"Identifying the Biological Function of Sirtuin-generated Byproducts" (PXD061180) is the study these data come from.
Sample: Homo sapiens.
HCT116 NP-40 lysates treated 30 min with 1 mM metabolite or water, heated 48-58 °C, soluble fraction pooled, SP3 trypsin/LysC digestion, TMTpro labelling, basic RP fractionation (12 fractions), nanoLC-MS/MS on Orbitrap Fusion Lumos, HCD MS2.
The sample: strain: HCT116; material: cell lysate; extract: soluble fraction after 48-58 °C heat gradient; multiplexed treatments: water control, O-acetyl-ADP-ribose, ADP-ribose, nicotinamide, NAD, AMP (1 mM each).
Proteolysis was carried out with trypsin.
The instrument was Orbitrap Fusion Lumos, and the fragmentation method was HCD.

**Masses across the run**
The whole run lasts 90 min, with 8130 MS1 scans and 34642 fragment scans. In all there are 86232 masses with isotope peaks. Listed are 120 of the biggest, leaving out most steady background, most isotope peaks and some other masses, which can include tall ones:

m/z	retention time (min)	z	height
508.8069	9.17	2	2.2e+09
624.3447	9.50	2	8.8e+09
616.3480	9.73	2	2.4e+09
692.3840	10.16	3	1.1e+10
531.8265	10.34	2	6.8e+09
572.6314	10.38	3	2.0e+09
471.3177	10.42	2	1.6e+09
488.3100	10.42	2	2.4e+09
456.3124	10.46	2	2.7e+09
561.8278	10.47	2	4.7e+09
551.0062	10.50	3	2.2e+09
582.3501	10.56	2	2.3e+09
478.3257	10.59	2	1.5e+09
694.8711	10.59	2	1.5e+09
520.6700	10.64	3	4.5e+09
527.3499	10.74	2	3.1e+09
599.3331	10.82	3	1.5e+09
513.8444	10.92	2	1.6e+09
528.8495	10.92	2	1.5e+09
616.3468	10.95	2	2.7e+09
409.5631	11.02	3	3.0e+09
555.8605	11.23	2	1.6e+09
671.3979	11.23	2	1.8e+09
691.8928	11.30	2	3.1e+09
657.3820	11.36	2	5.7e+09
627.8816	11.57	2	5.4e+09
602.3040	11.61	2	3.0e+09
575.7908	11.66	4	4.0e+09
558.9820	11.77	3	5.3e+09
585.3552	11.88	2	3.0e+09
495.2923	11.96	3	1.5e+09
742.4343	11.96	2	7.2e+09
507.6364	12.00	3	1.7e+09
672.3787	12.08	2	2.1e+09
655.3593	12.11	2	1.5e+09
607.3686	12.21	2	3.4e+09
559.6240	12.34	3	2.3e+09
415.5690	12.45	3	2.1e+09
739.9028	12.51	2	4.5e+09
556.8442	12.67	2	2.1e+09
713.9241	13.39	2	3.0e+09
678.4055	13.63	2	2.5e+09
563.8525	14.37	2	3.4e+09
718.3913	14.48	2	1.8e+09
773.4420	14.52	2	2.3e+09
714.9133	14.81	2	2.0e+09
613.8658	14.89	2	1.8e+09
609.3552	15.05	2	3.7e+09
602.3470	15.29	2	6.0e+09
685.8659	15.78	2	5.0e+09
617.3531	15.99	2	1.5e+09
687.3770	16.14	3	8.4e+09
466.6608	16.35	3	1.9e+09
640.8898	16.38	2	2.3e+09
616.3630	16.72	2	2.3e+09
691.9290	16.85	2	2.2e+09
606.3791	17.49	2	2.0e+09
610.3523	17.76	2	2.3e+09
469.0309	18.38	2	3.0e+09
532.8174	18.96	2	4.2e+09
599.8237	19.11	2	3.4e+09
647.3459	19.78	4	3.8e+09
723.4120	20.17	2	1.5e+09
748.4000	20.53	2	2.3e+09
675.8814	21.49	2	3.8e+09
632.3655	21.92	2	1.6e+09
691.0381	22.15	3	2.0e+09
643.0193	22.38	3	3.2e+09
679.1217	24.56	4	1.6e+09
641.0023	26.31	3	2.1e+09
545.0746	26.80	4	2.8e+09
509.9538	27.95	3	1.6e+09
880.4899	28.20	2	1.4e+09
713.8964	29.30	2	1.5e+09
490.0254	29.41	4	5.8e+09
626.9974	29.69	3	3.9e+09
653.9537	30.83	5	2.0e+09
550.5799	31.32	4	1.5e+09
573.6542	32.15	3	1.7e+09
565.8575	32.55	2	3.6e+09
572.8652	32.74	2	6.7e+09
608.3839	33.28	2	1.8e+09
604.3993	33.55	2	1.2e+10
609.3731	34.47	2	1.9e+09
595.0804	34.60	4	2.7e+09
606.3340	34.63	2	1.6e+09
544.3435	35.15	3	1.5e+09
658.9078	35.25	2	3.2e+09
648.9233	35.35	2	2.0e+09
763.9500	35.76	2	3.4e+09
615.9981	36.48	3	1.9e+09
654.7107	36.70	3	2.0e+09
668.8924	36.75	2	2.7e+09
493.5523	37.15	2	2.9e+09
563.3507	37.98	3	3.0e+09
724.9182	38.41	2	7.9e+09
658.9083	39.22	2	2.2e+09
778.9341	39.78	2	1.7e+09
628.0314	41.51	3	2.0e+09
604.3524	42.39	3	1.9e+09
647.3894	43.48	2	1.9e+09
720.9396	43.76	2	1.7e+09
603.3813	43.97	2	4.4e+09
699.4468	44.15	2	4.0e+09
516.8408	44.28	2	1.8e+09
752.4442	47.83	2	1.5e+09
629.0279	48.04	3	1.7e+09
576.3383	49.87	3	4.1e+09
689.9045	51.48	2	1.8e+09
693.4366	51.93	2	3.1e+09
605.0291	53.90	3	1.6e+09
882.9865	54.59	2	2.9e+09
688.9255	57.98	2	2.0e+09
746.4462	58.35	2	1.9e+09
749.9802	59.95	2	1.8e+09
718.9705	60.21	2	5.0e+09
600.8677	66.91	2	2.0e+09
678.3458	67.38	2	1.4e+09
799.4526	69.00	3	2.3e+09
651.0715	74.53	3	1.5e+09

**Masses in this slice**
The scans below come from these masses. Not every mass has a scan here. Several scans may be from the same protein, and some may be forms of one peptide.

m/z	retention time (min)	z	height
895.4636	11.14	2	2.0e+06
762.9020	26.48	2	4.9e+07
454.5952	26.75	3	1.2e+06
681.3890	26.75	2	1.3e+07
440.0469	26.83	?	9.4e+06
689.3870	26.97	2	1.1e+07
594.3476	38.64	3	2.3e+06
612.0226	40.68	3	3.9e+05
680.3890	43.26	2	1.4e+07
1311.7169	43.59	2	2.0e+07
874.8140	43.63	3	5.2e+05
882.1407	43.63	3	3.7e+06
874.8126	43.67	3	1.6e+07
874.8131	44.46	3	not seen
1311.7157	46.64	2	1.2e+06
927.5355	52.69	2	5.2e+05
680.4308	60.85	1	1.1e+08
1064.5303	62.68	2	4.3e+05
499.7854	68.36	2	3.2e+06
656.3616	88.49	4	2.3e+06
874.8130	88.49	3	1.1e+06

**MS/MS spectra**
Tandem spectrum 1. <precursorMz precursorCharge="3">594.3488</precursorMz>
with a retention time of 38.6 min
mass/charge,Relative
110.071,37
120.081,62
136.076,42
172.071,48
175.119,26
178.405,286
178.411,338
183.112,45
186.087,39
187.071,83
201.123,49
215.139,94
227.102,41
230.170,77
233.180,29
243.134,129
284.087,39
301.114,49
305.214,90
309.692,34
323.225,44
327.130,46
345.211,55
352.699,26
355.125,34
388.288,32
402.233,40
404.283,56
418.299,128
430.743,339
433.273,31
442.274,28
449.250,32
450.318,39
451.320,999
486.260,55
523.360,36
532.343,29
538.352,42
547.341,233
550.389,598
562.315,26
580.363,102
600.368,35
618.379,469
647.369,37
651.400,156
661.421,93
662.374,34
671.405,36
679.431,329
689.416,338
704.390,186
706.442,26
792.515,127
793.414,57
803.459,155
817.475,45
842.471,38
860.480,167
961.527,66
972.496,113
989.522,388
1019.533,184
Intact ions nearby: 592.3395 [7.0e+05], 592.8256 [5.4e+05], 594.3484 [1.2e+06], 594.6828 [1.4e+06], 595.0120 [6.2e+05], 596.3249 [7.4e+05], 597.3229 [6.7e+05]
Ranking:
- [TMTpro]-LEAANGELEVK[TMTpro] (99%)
From: Keratin, type I cytoskeletal 19 (KRT19, P08727) (or a close relative)
Fragment ions:
| m/z | ion |
|---|---|
| 172.071 | int NG |
| 186.087 | int AN |
| 187.071 | int GE |
| 215.139 | int EL-CO |
| 243.134 | int EL |
| 301.114 | int NGE |
| 305.214 | cleaved tag |
| 418.299 | b1 |
| 451.320 | y1 |
| 547.341 | b2 |
| 550.389 | y2 |
| 600.368 | b3-H2O |
| 618.379 | b3 |
| 661.421 | y3-H2O |
| 671.405 | b4-H2O |
| 679.431 | y3 |
| 689.416 | b4 |
| 792.515 | y4 |
| 803.459 | b5 |
| 842.471 | b6-H2O |
| 860.480 | b6 |
| 961.527 | a7 |
| 972.496 | b7-NH3 |
| 989.522 | b7 |

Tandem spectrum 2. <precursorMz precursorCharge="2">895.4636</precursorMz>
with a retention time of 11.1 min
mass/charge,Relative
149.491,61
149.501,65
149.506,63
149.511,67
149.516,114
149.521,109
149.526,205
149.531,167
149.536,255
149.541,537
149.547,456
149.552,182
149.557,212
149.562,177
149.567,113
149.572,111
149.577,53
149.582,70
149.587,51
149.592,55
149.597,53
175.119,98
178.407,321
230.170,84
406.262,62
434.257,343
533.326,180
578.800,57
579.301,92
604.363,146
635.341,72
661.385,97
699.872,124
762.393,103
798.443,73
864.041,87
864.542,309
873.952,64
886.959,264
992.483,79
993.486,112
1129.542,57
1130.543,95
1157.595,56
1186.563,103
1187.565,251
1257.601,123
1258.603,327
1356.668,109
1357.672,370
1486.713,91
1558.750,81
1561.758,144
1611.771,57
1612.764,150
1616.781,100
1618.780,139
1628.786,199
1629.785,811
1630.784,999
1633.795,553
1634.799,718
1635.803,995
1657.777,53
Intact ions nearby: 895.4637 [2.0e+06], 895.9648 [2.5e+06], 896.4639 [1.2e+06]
Ranking:
- [TMTpro]-EVAGHTEQLQMSR (99%)
From: Keratin, type I cytoskeletal 19 (KRT19, P08727) (or a close relative)
Fragment ions:
| m/z | ion |
|---|---|
| 175.119 | y1 |
| 406.262 | a1 |
| 434.257 | b1 |
| 533.326 | b2 |
| 578.800 | b8 2+ |
| 604.363 | b3 |
| 635.341 | b9 2+ |
| 661.385 | b4 |
| 762.393 | y6 |
| 798.443 | b5 |
| 992.483 | y8 |
| 1129.542 | y9 |
| 1186.563 | y10 |
| 1257.601 | y11 |
| 1356.668 | y12 |

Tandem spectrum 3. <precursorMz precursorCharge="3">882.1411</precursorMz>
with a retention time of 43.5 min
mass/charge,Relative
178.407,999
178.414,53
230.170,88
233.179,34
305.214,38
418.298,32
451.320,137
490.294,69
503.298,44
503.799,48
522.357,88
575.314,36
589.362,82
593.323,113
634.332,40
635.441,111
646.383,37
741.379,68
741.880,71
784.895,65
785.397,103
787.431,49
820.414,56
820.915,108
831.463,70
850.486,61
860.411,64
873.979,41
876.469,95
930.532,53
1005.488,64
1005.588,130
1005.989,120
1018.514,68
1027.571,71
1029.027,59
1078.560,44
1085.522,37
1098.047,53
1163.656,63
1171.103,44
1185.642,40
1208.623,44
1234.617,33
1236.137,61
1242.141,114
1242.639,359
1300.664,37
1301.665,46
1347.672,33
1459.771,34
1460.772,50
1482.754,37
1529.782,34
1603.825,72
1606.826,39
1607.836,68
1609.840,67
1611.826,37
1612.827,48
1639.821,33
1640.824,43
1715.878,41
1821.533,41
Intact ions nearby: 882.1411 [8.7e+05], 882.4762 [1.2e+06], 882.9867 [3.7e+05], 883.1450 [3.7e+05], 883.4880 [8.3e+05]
Ranking: no reliable match

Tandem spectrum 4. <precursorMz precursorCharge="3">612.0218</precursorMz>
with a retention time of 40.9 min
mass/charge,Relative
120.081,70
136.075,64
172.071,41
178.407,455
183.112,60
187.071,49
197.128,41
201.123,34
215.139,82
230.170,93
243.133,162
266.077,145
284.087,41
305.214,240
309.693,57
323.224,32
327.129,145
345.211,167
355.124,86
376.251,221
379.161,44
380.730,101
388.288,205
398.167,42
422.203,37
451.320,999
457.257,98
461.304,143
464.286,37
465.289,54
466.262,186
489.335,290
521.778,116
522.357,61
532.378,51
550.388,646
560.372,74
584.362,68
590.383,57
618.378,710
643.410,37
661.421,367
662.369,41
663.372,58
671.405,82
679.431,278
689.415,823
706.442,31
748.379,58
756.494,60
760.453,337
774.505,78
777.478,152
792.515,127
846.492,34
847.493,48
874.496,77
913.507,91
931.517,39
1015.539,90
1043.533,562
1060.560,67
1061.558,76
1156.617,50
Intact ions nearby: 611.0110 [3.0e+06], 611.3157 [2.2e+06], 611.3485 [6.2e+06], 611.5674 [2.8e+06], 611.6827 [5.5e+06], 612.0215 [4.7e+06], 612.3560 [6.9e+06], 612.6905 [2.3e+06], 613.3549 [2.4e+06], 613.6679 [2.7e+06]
Ranking:
- [TMTpro]-ALEAANGELE[Dehydrated]VK[TMTpro] (80%)
- [TMTpro]-ALEAANGE[Dehydrated]LEVK[TMTpro] (5%)
Positional isomers that this scan does not fully resolve.
From: Keratin, type I cytoskeletal 19 (KRT19, P08727) (or a close relative)
Fragment ions (top candidate):
| m/z | ion |
|---|---|
| 172.071 | int NG |
| 187.071 | int GE |
| 215.139 | int LE-CO |
| 243.133 | int LE |
| 305.214 | cleaved tag |
| 376.251 | b1 |
| 451.320 | y1 |
| 489.335 | b2 |
| 532.378 | y2-H2O |
| 550.388 | y2 |
| 590.383 | a3 |
| 618.378 | b3 |
| 643.410 | y3-H2O |
| 661.421 | y3 |
| 671.405 | b4-H2O |
| 689.415 | b4 |
| 756.494 | y4-H2O |
| 760.453 | b5 |
| 774.505 | y4 |
| 874.496 | b6 |
| 913.507 | b7-H2O |
| 931.517 | b7 |
| 1043.533 | b8-NH3 |
| 1060.560 | b8 |
| 1061.558 | b8 isotope |
| 1156.617 | b9-NH3 |

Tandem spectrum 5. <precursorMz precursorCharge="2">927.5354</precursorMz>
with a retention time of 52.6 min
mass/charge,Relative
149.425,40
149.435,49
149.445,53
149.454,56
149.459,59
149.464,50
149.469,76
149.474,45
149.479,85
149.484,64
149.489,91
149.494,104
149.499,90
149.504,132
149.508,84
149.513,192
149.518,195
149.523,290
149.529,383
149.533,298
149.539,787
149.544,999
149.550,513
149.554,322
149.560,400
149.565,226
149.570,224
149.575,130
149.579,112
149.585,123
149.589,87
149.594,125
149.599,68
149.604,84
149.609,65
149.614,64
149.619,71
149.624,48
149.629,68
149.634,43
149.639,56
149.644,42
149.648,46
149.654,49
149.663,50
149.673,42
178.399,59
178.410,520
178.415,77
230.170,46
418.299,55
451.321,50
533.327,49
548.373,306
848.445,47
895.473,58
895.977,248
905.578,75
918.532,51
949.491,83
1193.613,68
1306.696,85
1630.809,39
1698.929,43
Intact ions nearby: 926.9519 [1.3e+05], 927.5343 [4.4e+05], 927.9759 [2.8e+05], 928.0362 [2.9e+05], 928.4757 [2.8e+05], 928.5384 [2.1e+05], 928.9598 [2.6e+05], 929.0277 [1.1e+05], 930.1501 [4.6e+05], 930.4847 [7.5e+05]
Ranking:
- [TMTpro]-IDNSNTPFLPK[TMTpro] (90%)
From: Exosome complex component 10 (EXOSC10, Q01780)
Fragment ions:
| m/z | ion |
|---|---|
| 418.299 | b1 |
| 451.321 | y1 |
| 533.327 | b2 |
| 548.373 | y2 |
| 848.445 | b5 |
| 905.578 | y5 |
| 918.532 | parent-H2O 2+ |
| 949.491 | b6 |
| 1193.613 | b8 |
| 1306.696 | b9 |

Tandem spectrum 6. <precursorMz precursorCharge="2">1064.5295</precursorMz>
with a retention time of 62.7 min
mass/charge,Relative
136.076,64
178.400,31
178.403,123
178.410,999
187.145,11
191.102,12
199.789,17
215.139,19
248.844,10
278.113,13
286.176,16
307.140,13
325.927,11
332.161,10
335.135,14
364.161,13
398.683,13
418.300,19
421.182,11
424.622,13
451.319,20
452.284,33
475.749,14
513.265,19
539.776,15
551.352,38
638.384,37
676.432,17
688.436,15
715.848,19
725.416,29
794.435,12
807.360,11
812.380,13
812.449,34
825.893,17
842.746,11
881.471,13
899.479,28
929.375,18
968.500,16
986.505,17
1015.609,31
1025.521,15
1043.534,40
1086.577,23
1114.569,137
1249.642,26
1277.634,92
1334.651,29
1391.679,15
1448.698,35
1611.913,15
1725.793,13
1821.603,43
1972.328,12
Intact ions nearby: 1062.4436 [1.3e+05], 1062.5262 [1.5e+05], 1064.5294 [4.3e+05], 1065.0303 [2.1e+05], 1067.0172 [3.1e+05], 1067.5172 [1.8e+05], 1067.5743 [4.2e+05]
Ranking:
- [TMTpro]-FVSSSSSGAYGGGYGGVLTA (99%)
From: Keratin, type I cytoskeletal 19 (KRT19, P08727) (or a close relative)
Fragment ions:
| m/z | ion |
|---|---|
| 136.076 | immonium Y |
| 191.102 | y2 |
| 278.113 | int YGG |
| 286.176 | y3-H2O |
| 335.135 | int YGGG |
| 452.284 | b1 |
| 551.352 | b2 |
| 638.384 | b3 |
| 725.416 | b4 |
| 794.435 | b5-H2O |
| 812.449 | b5 |
| 881.471 | b6-H2O |
| 899.479 | b6 |
| 968.500 | b7-H2O |
| 986.505 | b7 |
| 1025.521 | b8-H2O |
| 1043.534 | b8 |
| 1086.577 | a9 |
| 1114.569 | b9 |
| 1249.642 | a10 |
| 1277.634 | b10 |
| 1334.651 | b11 |
| 1391.679 | b12 |
| 1448.698 | b13 |
| 1725.793 | b16 |

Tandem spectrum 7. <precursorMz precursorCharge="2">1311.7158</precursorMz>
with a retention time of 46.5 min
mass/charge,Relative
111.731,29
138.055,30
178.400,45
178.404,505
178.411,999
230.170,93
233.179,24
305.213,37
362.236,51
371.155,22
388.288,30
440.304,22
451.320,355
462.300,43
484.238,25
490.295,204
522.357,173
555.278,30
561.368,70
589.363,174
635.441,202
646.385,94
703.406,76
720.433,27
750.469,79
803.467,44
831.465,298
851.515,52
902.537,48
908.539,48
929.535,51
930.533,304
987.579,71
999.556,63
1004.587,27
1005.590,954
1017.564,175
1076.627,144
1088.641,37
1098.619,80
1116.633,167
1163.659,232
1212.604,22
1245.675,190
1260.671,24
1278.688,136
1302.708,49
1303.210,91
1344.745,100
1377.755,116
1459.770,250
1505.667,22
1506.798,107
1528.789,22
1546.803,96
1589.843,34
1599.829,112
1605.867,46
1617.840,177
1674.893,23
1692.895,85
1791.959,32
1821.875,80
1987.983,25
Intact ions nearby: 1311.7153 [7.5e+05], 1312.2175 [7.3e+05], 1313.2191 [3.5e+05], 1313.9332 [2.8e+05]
Ranking:
- [TMTpro]-GQVGGQVSVEVDSAPGTDLAK[TMTpro] (99%)
From: Keratin, type I cytoskeletal 19 (KRT19, P08727) (or a close relative)
Fragment ions:
| m/z | ion |
|---|---|
| 305.213 | cleaved tag |
| 362.236 | b1 |
| 371.155 | int DSAP |
| 451.320 | y1 |
| 462.300 | a2 |
| 484.238 | int PGTDL |
| 490.295 | b2 |
| 522.357 | y2 |
| 555.278 | int PGTDLA |
| 561.368 | a3 |
| 589.363 | b3 |
| 635.441 | y3 |
| 646.385 | b4 |
| 703.406 | b5 |
| 750.469 | y4 |
| 803.467 | a6 |
| 831.465 | b6 |
| 851.515 | y5 |
| 902.537 | a7 |
| 908.539 | y6 |
| 930.533 | b7 |
| 987.579 | y7-H2O |
| 999.556 | b8-H2O |
| 1005.590 | y7 |
| 1017.564 | b8 |
| 1076.627 | y8 |
| 1088.641 | a9 |
| 1098.619 | b9-H2O |
| 1116.633 | b9 |
| 1163.659 | y9 |
| 1245.675 | b10 |
| 1260.671 | y10-H2O |
| 1278.688 | y10 |
| 1302.708 | parent-H2O 2+ |
| 1303.210 | parent-NH3 2+ |
| 1344.745 | b11 |
| 1377.755 | y11 |
| 1459.770 | b12 |
| 1506.798 | y12 |
| 1528.789 | b13-H2O |
| 1546.803 | b13 |
| 1589.843 | a14 |
| 1599.829 | b14-H2O |
| 1605.867 | y13 |
| 1617.840 | b14 |
| 1674.893 | y14-H2O |
| 1692.895 | y14 |
| 1791.959 | y15 |
| 1987.983 | b18 |

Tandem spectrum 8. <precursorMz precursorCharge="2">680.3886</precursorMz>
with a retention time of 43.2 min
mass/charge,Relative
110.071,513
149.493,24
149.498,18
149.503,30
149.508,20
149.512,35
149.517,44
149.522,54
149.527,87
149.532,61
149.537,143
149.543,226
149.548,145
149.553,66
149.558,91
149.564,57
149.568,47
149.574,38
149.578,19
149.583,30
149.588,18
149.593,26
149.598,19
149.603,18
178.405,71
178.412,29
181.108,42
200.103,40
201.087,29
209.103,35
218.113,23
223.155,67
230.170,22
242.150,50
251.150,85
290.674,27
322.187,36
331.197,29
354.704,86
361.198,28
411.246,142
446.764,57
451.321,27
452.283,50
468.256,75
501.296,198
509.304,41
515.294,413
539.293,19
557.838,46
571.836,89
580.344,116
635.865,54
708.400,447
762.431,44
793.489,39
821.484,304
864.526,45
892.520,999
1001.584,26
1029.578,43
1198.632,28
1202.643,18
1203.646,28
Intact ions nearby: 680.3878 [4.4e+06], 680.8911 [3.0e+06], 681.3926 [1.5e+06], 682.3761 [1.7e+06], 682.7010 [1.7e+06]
Ranking:
- [TMTpro]-FGAQLAHIQA (99%)
From: Keratin, type I cytoskeletal 19 (KRT19, P08727) (or a close relative)
Fragment ions:
| m/z | ion |
|---|---|
| 110.071 | immonium H |
| 181.108 | int AH-CO |
| 200.103 | y2-H2O |
| 201.087 | y2-NH3 |
| 209.103 | int AH |
| 218.113 | y2 |
| 223.155 | int HI-CO |
| 242.150 | int QL |
| 251.150 | int HI |
| 322.187 | int LAH |
| 331.197 | y3 |
| 452.283 | b1 |
| 468.256 | y4 |
| 509.304 | b2 |
| 515.294 | b7 2+ |
| 539.293 | y5 |
| 571.836 | b8 2+ |
| 580.344 | b3 |
| 635.865 | b9 2+ |
| 708.400 | b4 |
| 793.489 | a5 |
| 821.484 | b5 |
| 864.526 | a6 |
| 892.520 | b6 |
| 1001.584 | a7 |
| 1029.578 | b7 |

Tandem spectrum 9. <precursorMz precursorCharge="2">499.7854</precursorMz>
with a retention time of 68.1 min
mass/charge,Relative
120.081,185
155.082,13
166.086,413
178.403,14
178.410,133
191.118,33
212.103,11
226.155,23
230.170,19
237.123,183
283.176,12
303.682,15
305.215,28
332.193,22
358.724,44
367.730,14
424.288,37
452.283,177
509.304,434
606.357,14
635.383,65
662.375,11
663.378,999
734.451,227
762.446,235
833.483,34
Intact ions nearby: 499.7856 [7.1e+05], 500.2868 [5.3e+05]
Ranking:
- [TMTpro]-FGPGVAF (99%)
From: Keratin, type I cytoskeletal 19 (KRT19, P08727) (or a close relative)
Fragment ions:
| m/z | ion |
|---|---|
| 120.081 | immonium F |
| 155.082 | int GP |
| 166.086 | y1 |
| 212.103 | int GPG |
| 237.123 | y2 |
| 305.215 | cleaved tag |
| 424.288 | a1 |
| 452.283 | b1 |
| 509.304 | b2 |
| 606.357 | b3 |
| 635.383 | a4 |
| 663.378 | b4 |
| 734.451 | a5 |
| 762.446 | b5 |
| 833.483 | b6 |

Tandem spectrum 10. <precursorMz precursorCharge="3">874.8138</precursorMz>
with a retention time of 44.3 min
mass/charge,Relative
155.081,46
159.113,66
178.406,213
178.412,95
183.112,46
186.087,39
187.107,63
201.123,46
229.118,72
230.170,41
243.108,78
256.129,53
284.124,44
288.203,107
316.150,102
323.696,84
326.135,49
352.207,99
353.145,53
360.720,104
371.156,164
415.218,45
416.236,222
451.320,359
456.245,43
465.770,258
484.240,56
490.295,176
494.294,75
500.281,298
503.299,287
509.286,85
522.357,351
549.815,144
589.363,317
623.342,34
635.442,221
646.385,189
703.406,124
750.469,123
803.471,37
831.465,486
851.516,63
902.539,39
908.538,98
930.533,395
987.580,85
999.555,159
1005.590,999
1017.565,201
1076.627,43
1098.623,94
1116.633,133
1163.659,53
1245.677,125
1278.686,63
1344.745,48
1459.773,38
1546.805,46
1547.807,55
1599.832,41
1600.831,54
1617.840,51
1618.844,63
The same neutral mass as scan 7, in a different charge state, but 2 min earlier. Recurring here: scan 7's y3, y4, y5, y6, y7, y8, y9 and y10.
Ranking:
- [TMTpro]-GQVGGQVSVEVDSAPGTDLAK[TMTpro] (99%)
From: Keratin, type I cytoskeletal 19 (KRT19, P08727) (or a close relative)
Fragment ions:
| m/z | ion |
|---|---|
| 155.081 | int PG |
| 159.113 | int VS-CO |
| 186.087 | int GQ |
| 187.107 | int VS |
| 201.123 | int VE-CO |
| 229.118 | int VE |
| 243.108 | int GGQ |
| 256.129 | int SAP |
| 316.150 | int SVE |
| 371.156 | int DSAP |
| 415.218 | int VSVE |
| 451.320 | y1 |
| 484.240 | int PGTDL |
| 490.295 | b2 |
| 494.294 | y7-H2O 2+ |
| 503.299 | y7 2+ |
| 522.357 | y2 |
| 589.363 | b3 |
| 635.442 | y3 |
| 646.385 | b4 |
| 703.406 | b5 |
| 750.469 | y4 |
| 803.471 | a6 |
| 831.465 | b6 |
| 851.516 | y5 |
| 902.539 | a7 |
| 908.538 | y6 |
| 930.533 | b7 |
| 987.580 | y7-H2O |
| 999.555 | b8-H2O |
| 1005.590 | y7 |
| 1017.565 | b8 |
| 1076.627 | y8 |
| 1098.623 | b9-H2O |
| 1116.633 | b9 |
| 1163.659 | y9 |
| 1245.677 | b10 |
| 1278.686 | y10 |
| 1344.745 | b11 |
| 1459.773 | b12 |
| 1546.805 | b13 |
| 1547.807 | b13 isotope |
| 1599.832 | b14-H2O |
| 1600.831 | b14-H2O isotope |
| 1617.840 | b14 |
| 1618.844 | b14 isotope |

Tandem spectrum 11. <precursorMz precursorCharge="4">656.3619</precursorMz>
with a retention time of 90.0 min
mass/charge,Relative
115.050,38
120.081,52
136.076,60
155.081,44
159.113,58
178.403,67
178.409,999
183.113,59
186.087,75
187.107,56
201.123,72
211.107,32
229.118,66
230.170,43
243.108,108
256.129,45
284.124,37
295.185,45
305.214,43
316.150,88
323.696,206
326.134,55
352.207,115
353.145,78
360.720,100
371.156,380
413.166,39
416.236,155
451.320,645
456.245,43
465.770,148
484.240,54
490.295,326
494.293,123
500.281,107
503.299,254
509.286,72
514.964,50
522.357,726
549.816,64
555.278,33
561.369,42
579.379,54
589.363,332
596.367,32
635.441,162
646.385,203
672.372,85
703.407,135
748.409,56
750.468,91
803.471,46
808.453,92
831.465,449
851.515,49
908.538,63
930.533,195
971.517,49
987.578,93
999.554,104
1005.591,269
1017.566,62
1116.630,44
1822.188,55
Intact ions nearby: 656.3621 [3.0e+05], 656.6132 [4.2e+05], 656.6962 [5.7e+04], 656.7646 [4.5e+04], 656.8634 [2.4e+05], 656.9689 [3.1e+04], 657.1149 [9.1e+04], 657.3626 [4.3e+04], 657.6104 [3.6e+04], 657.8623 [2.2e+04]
Same neutral mass as scan 10, at another charge, but 46 min later. Shared peaks include that scan's y1, y2, y3, y4, y5, y6, y7 and y7 2+.
Ranking:
- [TMTpro]-GQVGGQVSVEVDSAPGTDLAK[TMTpro] (99%)
From: Keratin, type I cytoskeletal 19 (KRT19, P08727) (or a close relative)
Fragment ions:
| m/z | ion |
|---|---|
| 115.050 | int GG |
| 155.081 | int PG |
| 159.113 | int VS-CO |
| 186.087 | int GQ |
| 187.107 | int VS |
| 201.123 | int VE-CO |
| 211.107 | int VE-H2O |
| 229.118 | int VE |
| 243.108 | int GGQ |
| 256.129 | int SAP |
| 305.214 | cleaved tag |
| 316.150 | int SVE |
| 371.156 | int DSAP |
| 451.320 | y1 |
| 484.240 | int PGTDL |
| 490.295 | b2 |
| 494.293 | y7-H2O 2+ |
| 503.299 | y7 2+ |
| 522.357 | y2 |
| 555.278 | int PGTDLA |
| 561.369 | a3 |
| 589.363 | b3 |
| 635.441 | y3 |
| 646.385 | b4 |
| 703.407 | b5 |
| 750.468 | y4 |
| 803.471 | a6 |
| 831.465 | b6 |
| 851.515 | y5 |
| 908.538 | y6 |
| 930.533 | b7 |
| 987.578 | y7-H2O |
| 999.554 | b8-H2O |
| 1005.591 | y7 |
| 1017.566 | b8 |
| 1116.630 | b9 |

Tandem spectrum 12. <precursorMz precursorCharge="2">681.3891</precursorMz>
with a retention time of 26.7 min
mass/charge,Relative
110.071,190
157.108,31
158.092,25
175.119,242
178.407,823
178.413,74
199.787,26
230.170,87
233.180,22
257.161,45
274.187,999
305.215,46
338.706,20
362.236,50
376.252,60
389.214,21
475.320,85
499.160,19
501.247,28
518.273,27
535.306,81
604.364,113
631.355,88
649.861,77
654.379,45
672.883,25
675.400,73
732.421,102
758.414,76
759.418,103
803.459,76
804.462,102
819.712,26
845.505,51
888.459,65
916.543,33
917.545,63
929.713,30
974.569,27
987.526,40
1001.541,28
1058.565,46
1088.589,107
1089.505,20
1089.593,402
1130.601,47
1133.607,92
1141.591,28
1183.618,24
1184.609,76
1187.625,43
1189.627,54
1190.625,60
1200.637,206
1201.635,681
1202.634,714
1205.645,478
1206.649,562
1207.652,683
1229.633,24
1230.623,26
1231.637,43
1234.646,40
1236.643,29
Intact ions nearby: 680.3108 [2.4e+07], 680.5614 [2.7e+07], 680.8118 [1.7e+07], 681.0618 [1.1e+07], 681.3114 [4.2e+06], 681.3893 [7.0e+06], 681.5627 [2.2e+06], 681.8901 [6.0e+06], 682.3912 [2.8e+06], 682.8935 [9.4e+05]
Ranking:
- [TMTpro]-GIEAQLGDVR (99%)
From: Keratin, type I cytoskeletal 19 (KRT19, P08727) (or a close relative)
Fragment ions:
| m/z | ion |
|---|---|
| 157.108 | y1-H2O |
| 158.092 | y1-NH3 |
| 175.119 | y1 |
| 257.161 | y2-NH3 |
| 274.187 | y2 |
| 305.215 | cleaved tag |
| 362.236 | b1 |
| 389.214 | y3 |
| 475.320 | b2 |
| 604.364 | b3 |
| 675.400 | b4 |
| 758.414 | y7 |
| 803.459 | b5 |
| 916.543 | b6 |
| 1088.589 | b8 |

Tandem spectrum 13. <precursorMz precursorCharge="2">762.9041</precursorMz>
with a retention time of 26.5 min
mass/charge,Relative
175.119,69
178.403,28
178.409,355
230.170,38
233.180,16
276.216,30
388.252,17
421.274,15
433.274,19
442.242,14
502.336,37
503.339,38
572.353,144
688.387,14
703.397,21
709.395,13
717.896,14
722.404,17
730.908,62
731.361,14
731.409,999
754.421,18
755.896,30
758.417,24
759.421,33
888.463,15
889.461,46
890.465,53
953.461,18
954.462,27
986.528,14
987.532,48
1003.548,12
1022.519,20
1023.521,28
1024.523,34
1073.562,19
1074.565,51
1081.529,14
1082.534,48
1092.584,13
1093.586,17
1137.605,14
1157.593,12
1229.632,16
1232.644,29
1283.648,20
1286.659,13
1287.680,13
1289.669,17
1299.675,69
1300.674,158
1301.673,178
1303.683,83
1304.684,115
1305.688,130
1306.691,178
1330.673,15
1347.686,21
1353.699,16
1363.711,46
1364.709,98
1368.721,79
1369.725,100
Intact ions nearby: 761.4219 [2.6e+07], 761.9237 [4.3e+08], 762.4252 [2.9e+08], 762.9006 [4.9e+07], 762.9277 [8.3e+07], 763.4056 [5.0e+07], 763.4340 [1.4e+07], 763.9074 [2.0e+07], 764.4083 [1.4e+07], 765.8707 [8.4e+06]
Ranking:
- [TMTpro]-M[Oxidation]SVEADINGLR (90%)
From: Keratin, type I cytoskeletal 19 (KRT19, P08727) (or a close relative)
Fragment ions:
| m/z | ion |
|---|---|
| 175.119 | y1 |
| 442.242 | y4-NH3 |
| 572.353 | y5 |
| 703.397 | b4-CH4SO |
| 730.908 | parent-CH4SO 2+ |
| 758.417 | y7 |
| 889.461 | b6-CH4SO |
| 953.461 | b6 |
| 986.528 | y9 |
| 1073.562 | y10 |

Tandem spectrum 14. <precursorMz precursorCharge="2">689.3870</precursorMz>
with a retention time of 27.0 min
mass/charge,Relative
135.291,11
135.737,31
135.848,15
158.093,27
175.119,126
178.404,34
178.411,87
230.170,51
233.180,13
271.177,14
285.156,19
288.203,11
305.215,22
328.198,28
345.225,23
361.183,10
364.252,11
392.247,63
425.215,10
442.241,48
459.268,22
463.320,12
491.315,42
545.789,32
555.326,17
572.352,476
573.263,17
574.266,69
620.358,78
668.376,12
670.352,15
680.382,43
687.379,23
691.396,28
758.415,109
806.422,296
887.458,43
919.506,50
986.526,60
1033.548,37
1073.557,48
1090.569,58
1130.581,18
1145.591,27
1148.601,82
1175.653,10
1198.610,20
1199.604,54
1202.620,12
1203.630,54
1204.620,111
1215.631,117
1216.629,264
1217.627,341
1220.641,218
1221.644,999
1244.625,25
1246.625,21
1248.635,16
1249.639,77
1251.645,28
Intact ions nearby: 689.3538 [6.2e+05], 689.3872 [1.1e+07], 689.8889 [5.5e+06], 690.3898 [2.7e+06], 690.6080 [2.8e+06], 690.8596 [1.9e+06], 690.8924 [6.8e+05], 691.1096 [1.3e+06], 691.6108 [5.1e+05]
Against scan 13, the neutral mass is about 147.03 Da lighter. Shared peaks include scan 13's y1, y5, y7 and y9. Moved by the same mass: scan 13's b6 to 806.422 (b5 here).
Ranking:
- [TMTpro]-SVEADINGLR (99%)
From: Keratin, type I cytoskeletal 19 (KRT19, P08727) (or a close relative)
Fragment ions:
| m/z | ion |
|---|---|
| 158.093 | y1-NH3 |
| 175.119 | y1 |
| 271.177 | y2-NH3 |
| 285.156 | int ING |
| 288.203 | y2 |
| 305.215 | cleaved tag |
| 328.198 | y3-NH3 |
| 345.225 | y3 |
| 364.252 | a1 |
| 392.247 | b1 |
| 442.241 | y4-NH3 |
| 459.268 | y4 |
| 463.320 | a2 |
| 491.315 | b2 |
| 555.326 | y5-NH3 |
| 572.352 | y5 |
| 620.358 | b3 |
| 670.352 | y6-NH3 |
| 680.382 | parent-H2O 2+ |
| 687.379 | y6 |
| 691.396 | b4 |
| 758.415 | y7 |
| 806.422 | b5 |
| 887.458 | y8 |
| 919.506 | b6 |
| 986.526 | y9 |
| 1033.548 | b7 |
| 1090.569 | b8 |

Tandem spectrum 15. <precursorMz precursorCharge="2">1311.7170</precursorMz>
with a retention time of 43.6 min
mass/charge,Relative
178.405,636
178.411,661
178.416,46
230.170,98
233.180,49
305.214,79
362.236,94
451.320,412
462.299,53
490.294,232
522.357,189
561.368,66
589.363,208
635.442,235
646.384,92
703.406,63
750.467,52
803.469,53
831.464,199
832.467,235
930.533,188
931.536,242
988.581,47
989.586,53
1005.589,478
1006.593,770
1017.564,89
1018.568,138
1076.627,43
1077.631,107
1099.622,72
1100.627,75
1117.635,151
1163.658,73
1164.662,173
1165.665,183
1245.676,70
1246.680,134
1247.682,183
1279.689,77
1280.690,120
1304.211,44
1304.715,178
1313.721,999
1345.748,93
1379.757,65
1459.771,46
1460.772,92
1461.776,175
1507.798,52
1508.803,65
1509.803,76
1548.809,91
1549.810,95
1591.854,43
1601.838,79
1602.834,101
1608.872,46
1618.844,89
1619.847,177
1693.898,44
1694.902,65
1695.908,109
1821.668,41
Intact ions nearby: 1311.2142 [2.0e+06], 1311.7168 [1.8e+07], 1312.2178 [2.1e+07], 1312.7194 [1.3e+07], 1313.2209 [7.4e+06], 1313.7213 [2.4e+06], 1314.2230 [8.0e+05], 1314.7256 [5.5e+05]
The same neutral mass as scan 10, at another charge. Recurring here: scan 10's b12, y1, y2, y3, y4, y7, y8 and y9.
Ranking:
- [TMTpro]-GQVGGQVSVEVDSAPGTDLAK[TMTpro] (99%)
From: Keratin, type I cytoskeletal 19 (KRT19, P08727) (or a close relative)
Fragment ions:
| m/z | ion |
|---|---|
| 305.214 | cleaved tag |
| 362.236 | b1 |
| 451.320 | y1 |
| 462.299 | a2 |
| 490.294 | b2 |
| 522.357 | y2 |
| 561.368 | a3 |
| 589.363 | b3 |
| 635.442 | y3 |
| 646.384 | b4 |
| 703.406 | b5 |
| 750.467 | y4 |
| 803.469 | a6 |
| 831.464 | b6 |
| 930.533 | b7 |
| 1005.589 | y7 |
| 1017.564 | b8 |
| 1076.627 | y8 |
| 1163.658 | y9 |
| 1245.676 | b10 |
| 1459.771 | b12 |

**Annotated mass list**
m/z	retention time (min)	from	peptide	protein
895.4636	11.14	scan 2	[TMTpro]-EVAGHTEQLQMSR	KRT19 (or a close relative)
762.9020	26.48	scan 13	[TMTpro]-M[Oxidation]SVEADINGLR	KRT19 (or a close relative)
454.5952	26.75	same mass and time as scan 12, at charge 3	[TMTpro]-GIEAQLGDVR	KRT19 (or a close relative)
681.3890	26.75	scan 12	[TMTpro]-GIEAQLGDVR	KRT19 (or a close relative)
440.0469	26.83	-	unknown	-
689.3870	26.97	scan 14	[TMTpro]-SVEADINGLR	KRT19 (or a close relative)
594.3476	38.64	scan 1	[TMTpro]-LEAANGELEVK[TMTpro]	KRT19 (or a close relative)
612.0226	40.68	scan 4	[TMTpro]-ALEAANGELE[Dehydrated]VK[TMTpro] (site uncertain)	KRT19 (or a close relative)
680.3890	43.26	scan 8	[TMTpro]-FGAQLAHIQA	KRT19 (or a close relative)
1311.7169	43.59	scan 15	[TMTpro]-GQVGGQVSVEVDSAPGTDLAK[TMTpro]	KRT19 (or a close relative)
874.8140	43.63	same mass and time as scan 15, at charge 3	[TMTpro]-GQVGGQVSVEVDSAPGTDLAK[TMTpro]	KRT19 (or a close relative)
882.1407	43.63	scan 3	unknown	-
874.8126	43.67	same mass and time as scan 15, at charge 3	[TMTpro]-GQVGGQVSVEVDSAPGTDLAK[TMTpro]	KRT19 (or a close relative)
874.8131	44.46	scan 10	[TMTpro]-GQVGGQVSVEVDSAPGTDLAK[TMTpro]	KRT19 (or a close relative)
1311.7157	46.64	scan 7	[TMTpro]-GQVGGQVSVEVDSAPGTDLAK[TMTpro]	KRT19 (or a close relative)
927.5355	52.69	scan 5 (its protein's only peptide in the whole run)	[TMTpro]-IDNSNTPFLPK[TMTpro]	EXOSC10 (rests on one peptide)
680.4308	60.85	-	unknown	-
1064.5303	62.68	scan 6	[TMTpro]-FVSSSSSGAYGGGYGGVLTA	KRT19 (or a close relative)
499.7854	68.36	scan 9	[TMTpro]-FGPGVAF	KRT19 (or a close relative)
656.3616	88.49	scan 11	[TMTpro]-GQVGGQVSVEVDSAPGTDLAK[TMTpro]	KRT19 (or a close relative)
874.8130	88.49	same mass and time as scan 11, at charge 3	[TMTpro]-GQVGGQVSVEVDSAPGTDLAK[TMTpro]	KRT19 (or a close relative)

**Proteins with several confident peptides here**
- Scans 1, 2, 4, 6, 7, 8, 9, 10, 11, 12, 13, 14 and 15: 10 peptides of Keratin, type I cytoskeletal 19 (KRT19, P08727). These scans cover residues 25-31, 52-71, 100-111, 177-187, 227-247, 281-293, 331-340 and 344-353 of its 400 residues. 2 of the peptides could also come from a close relative.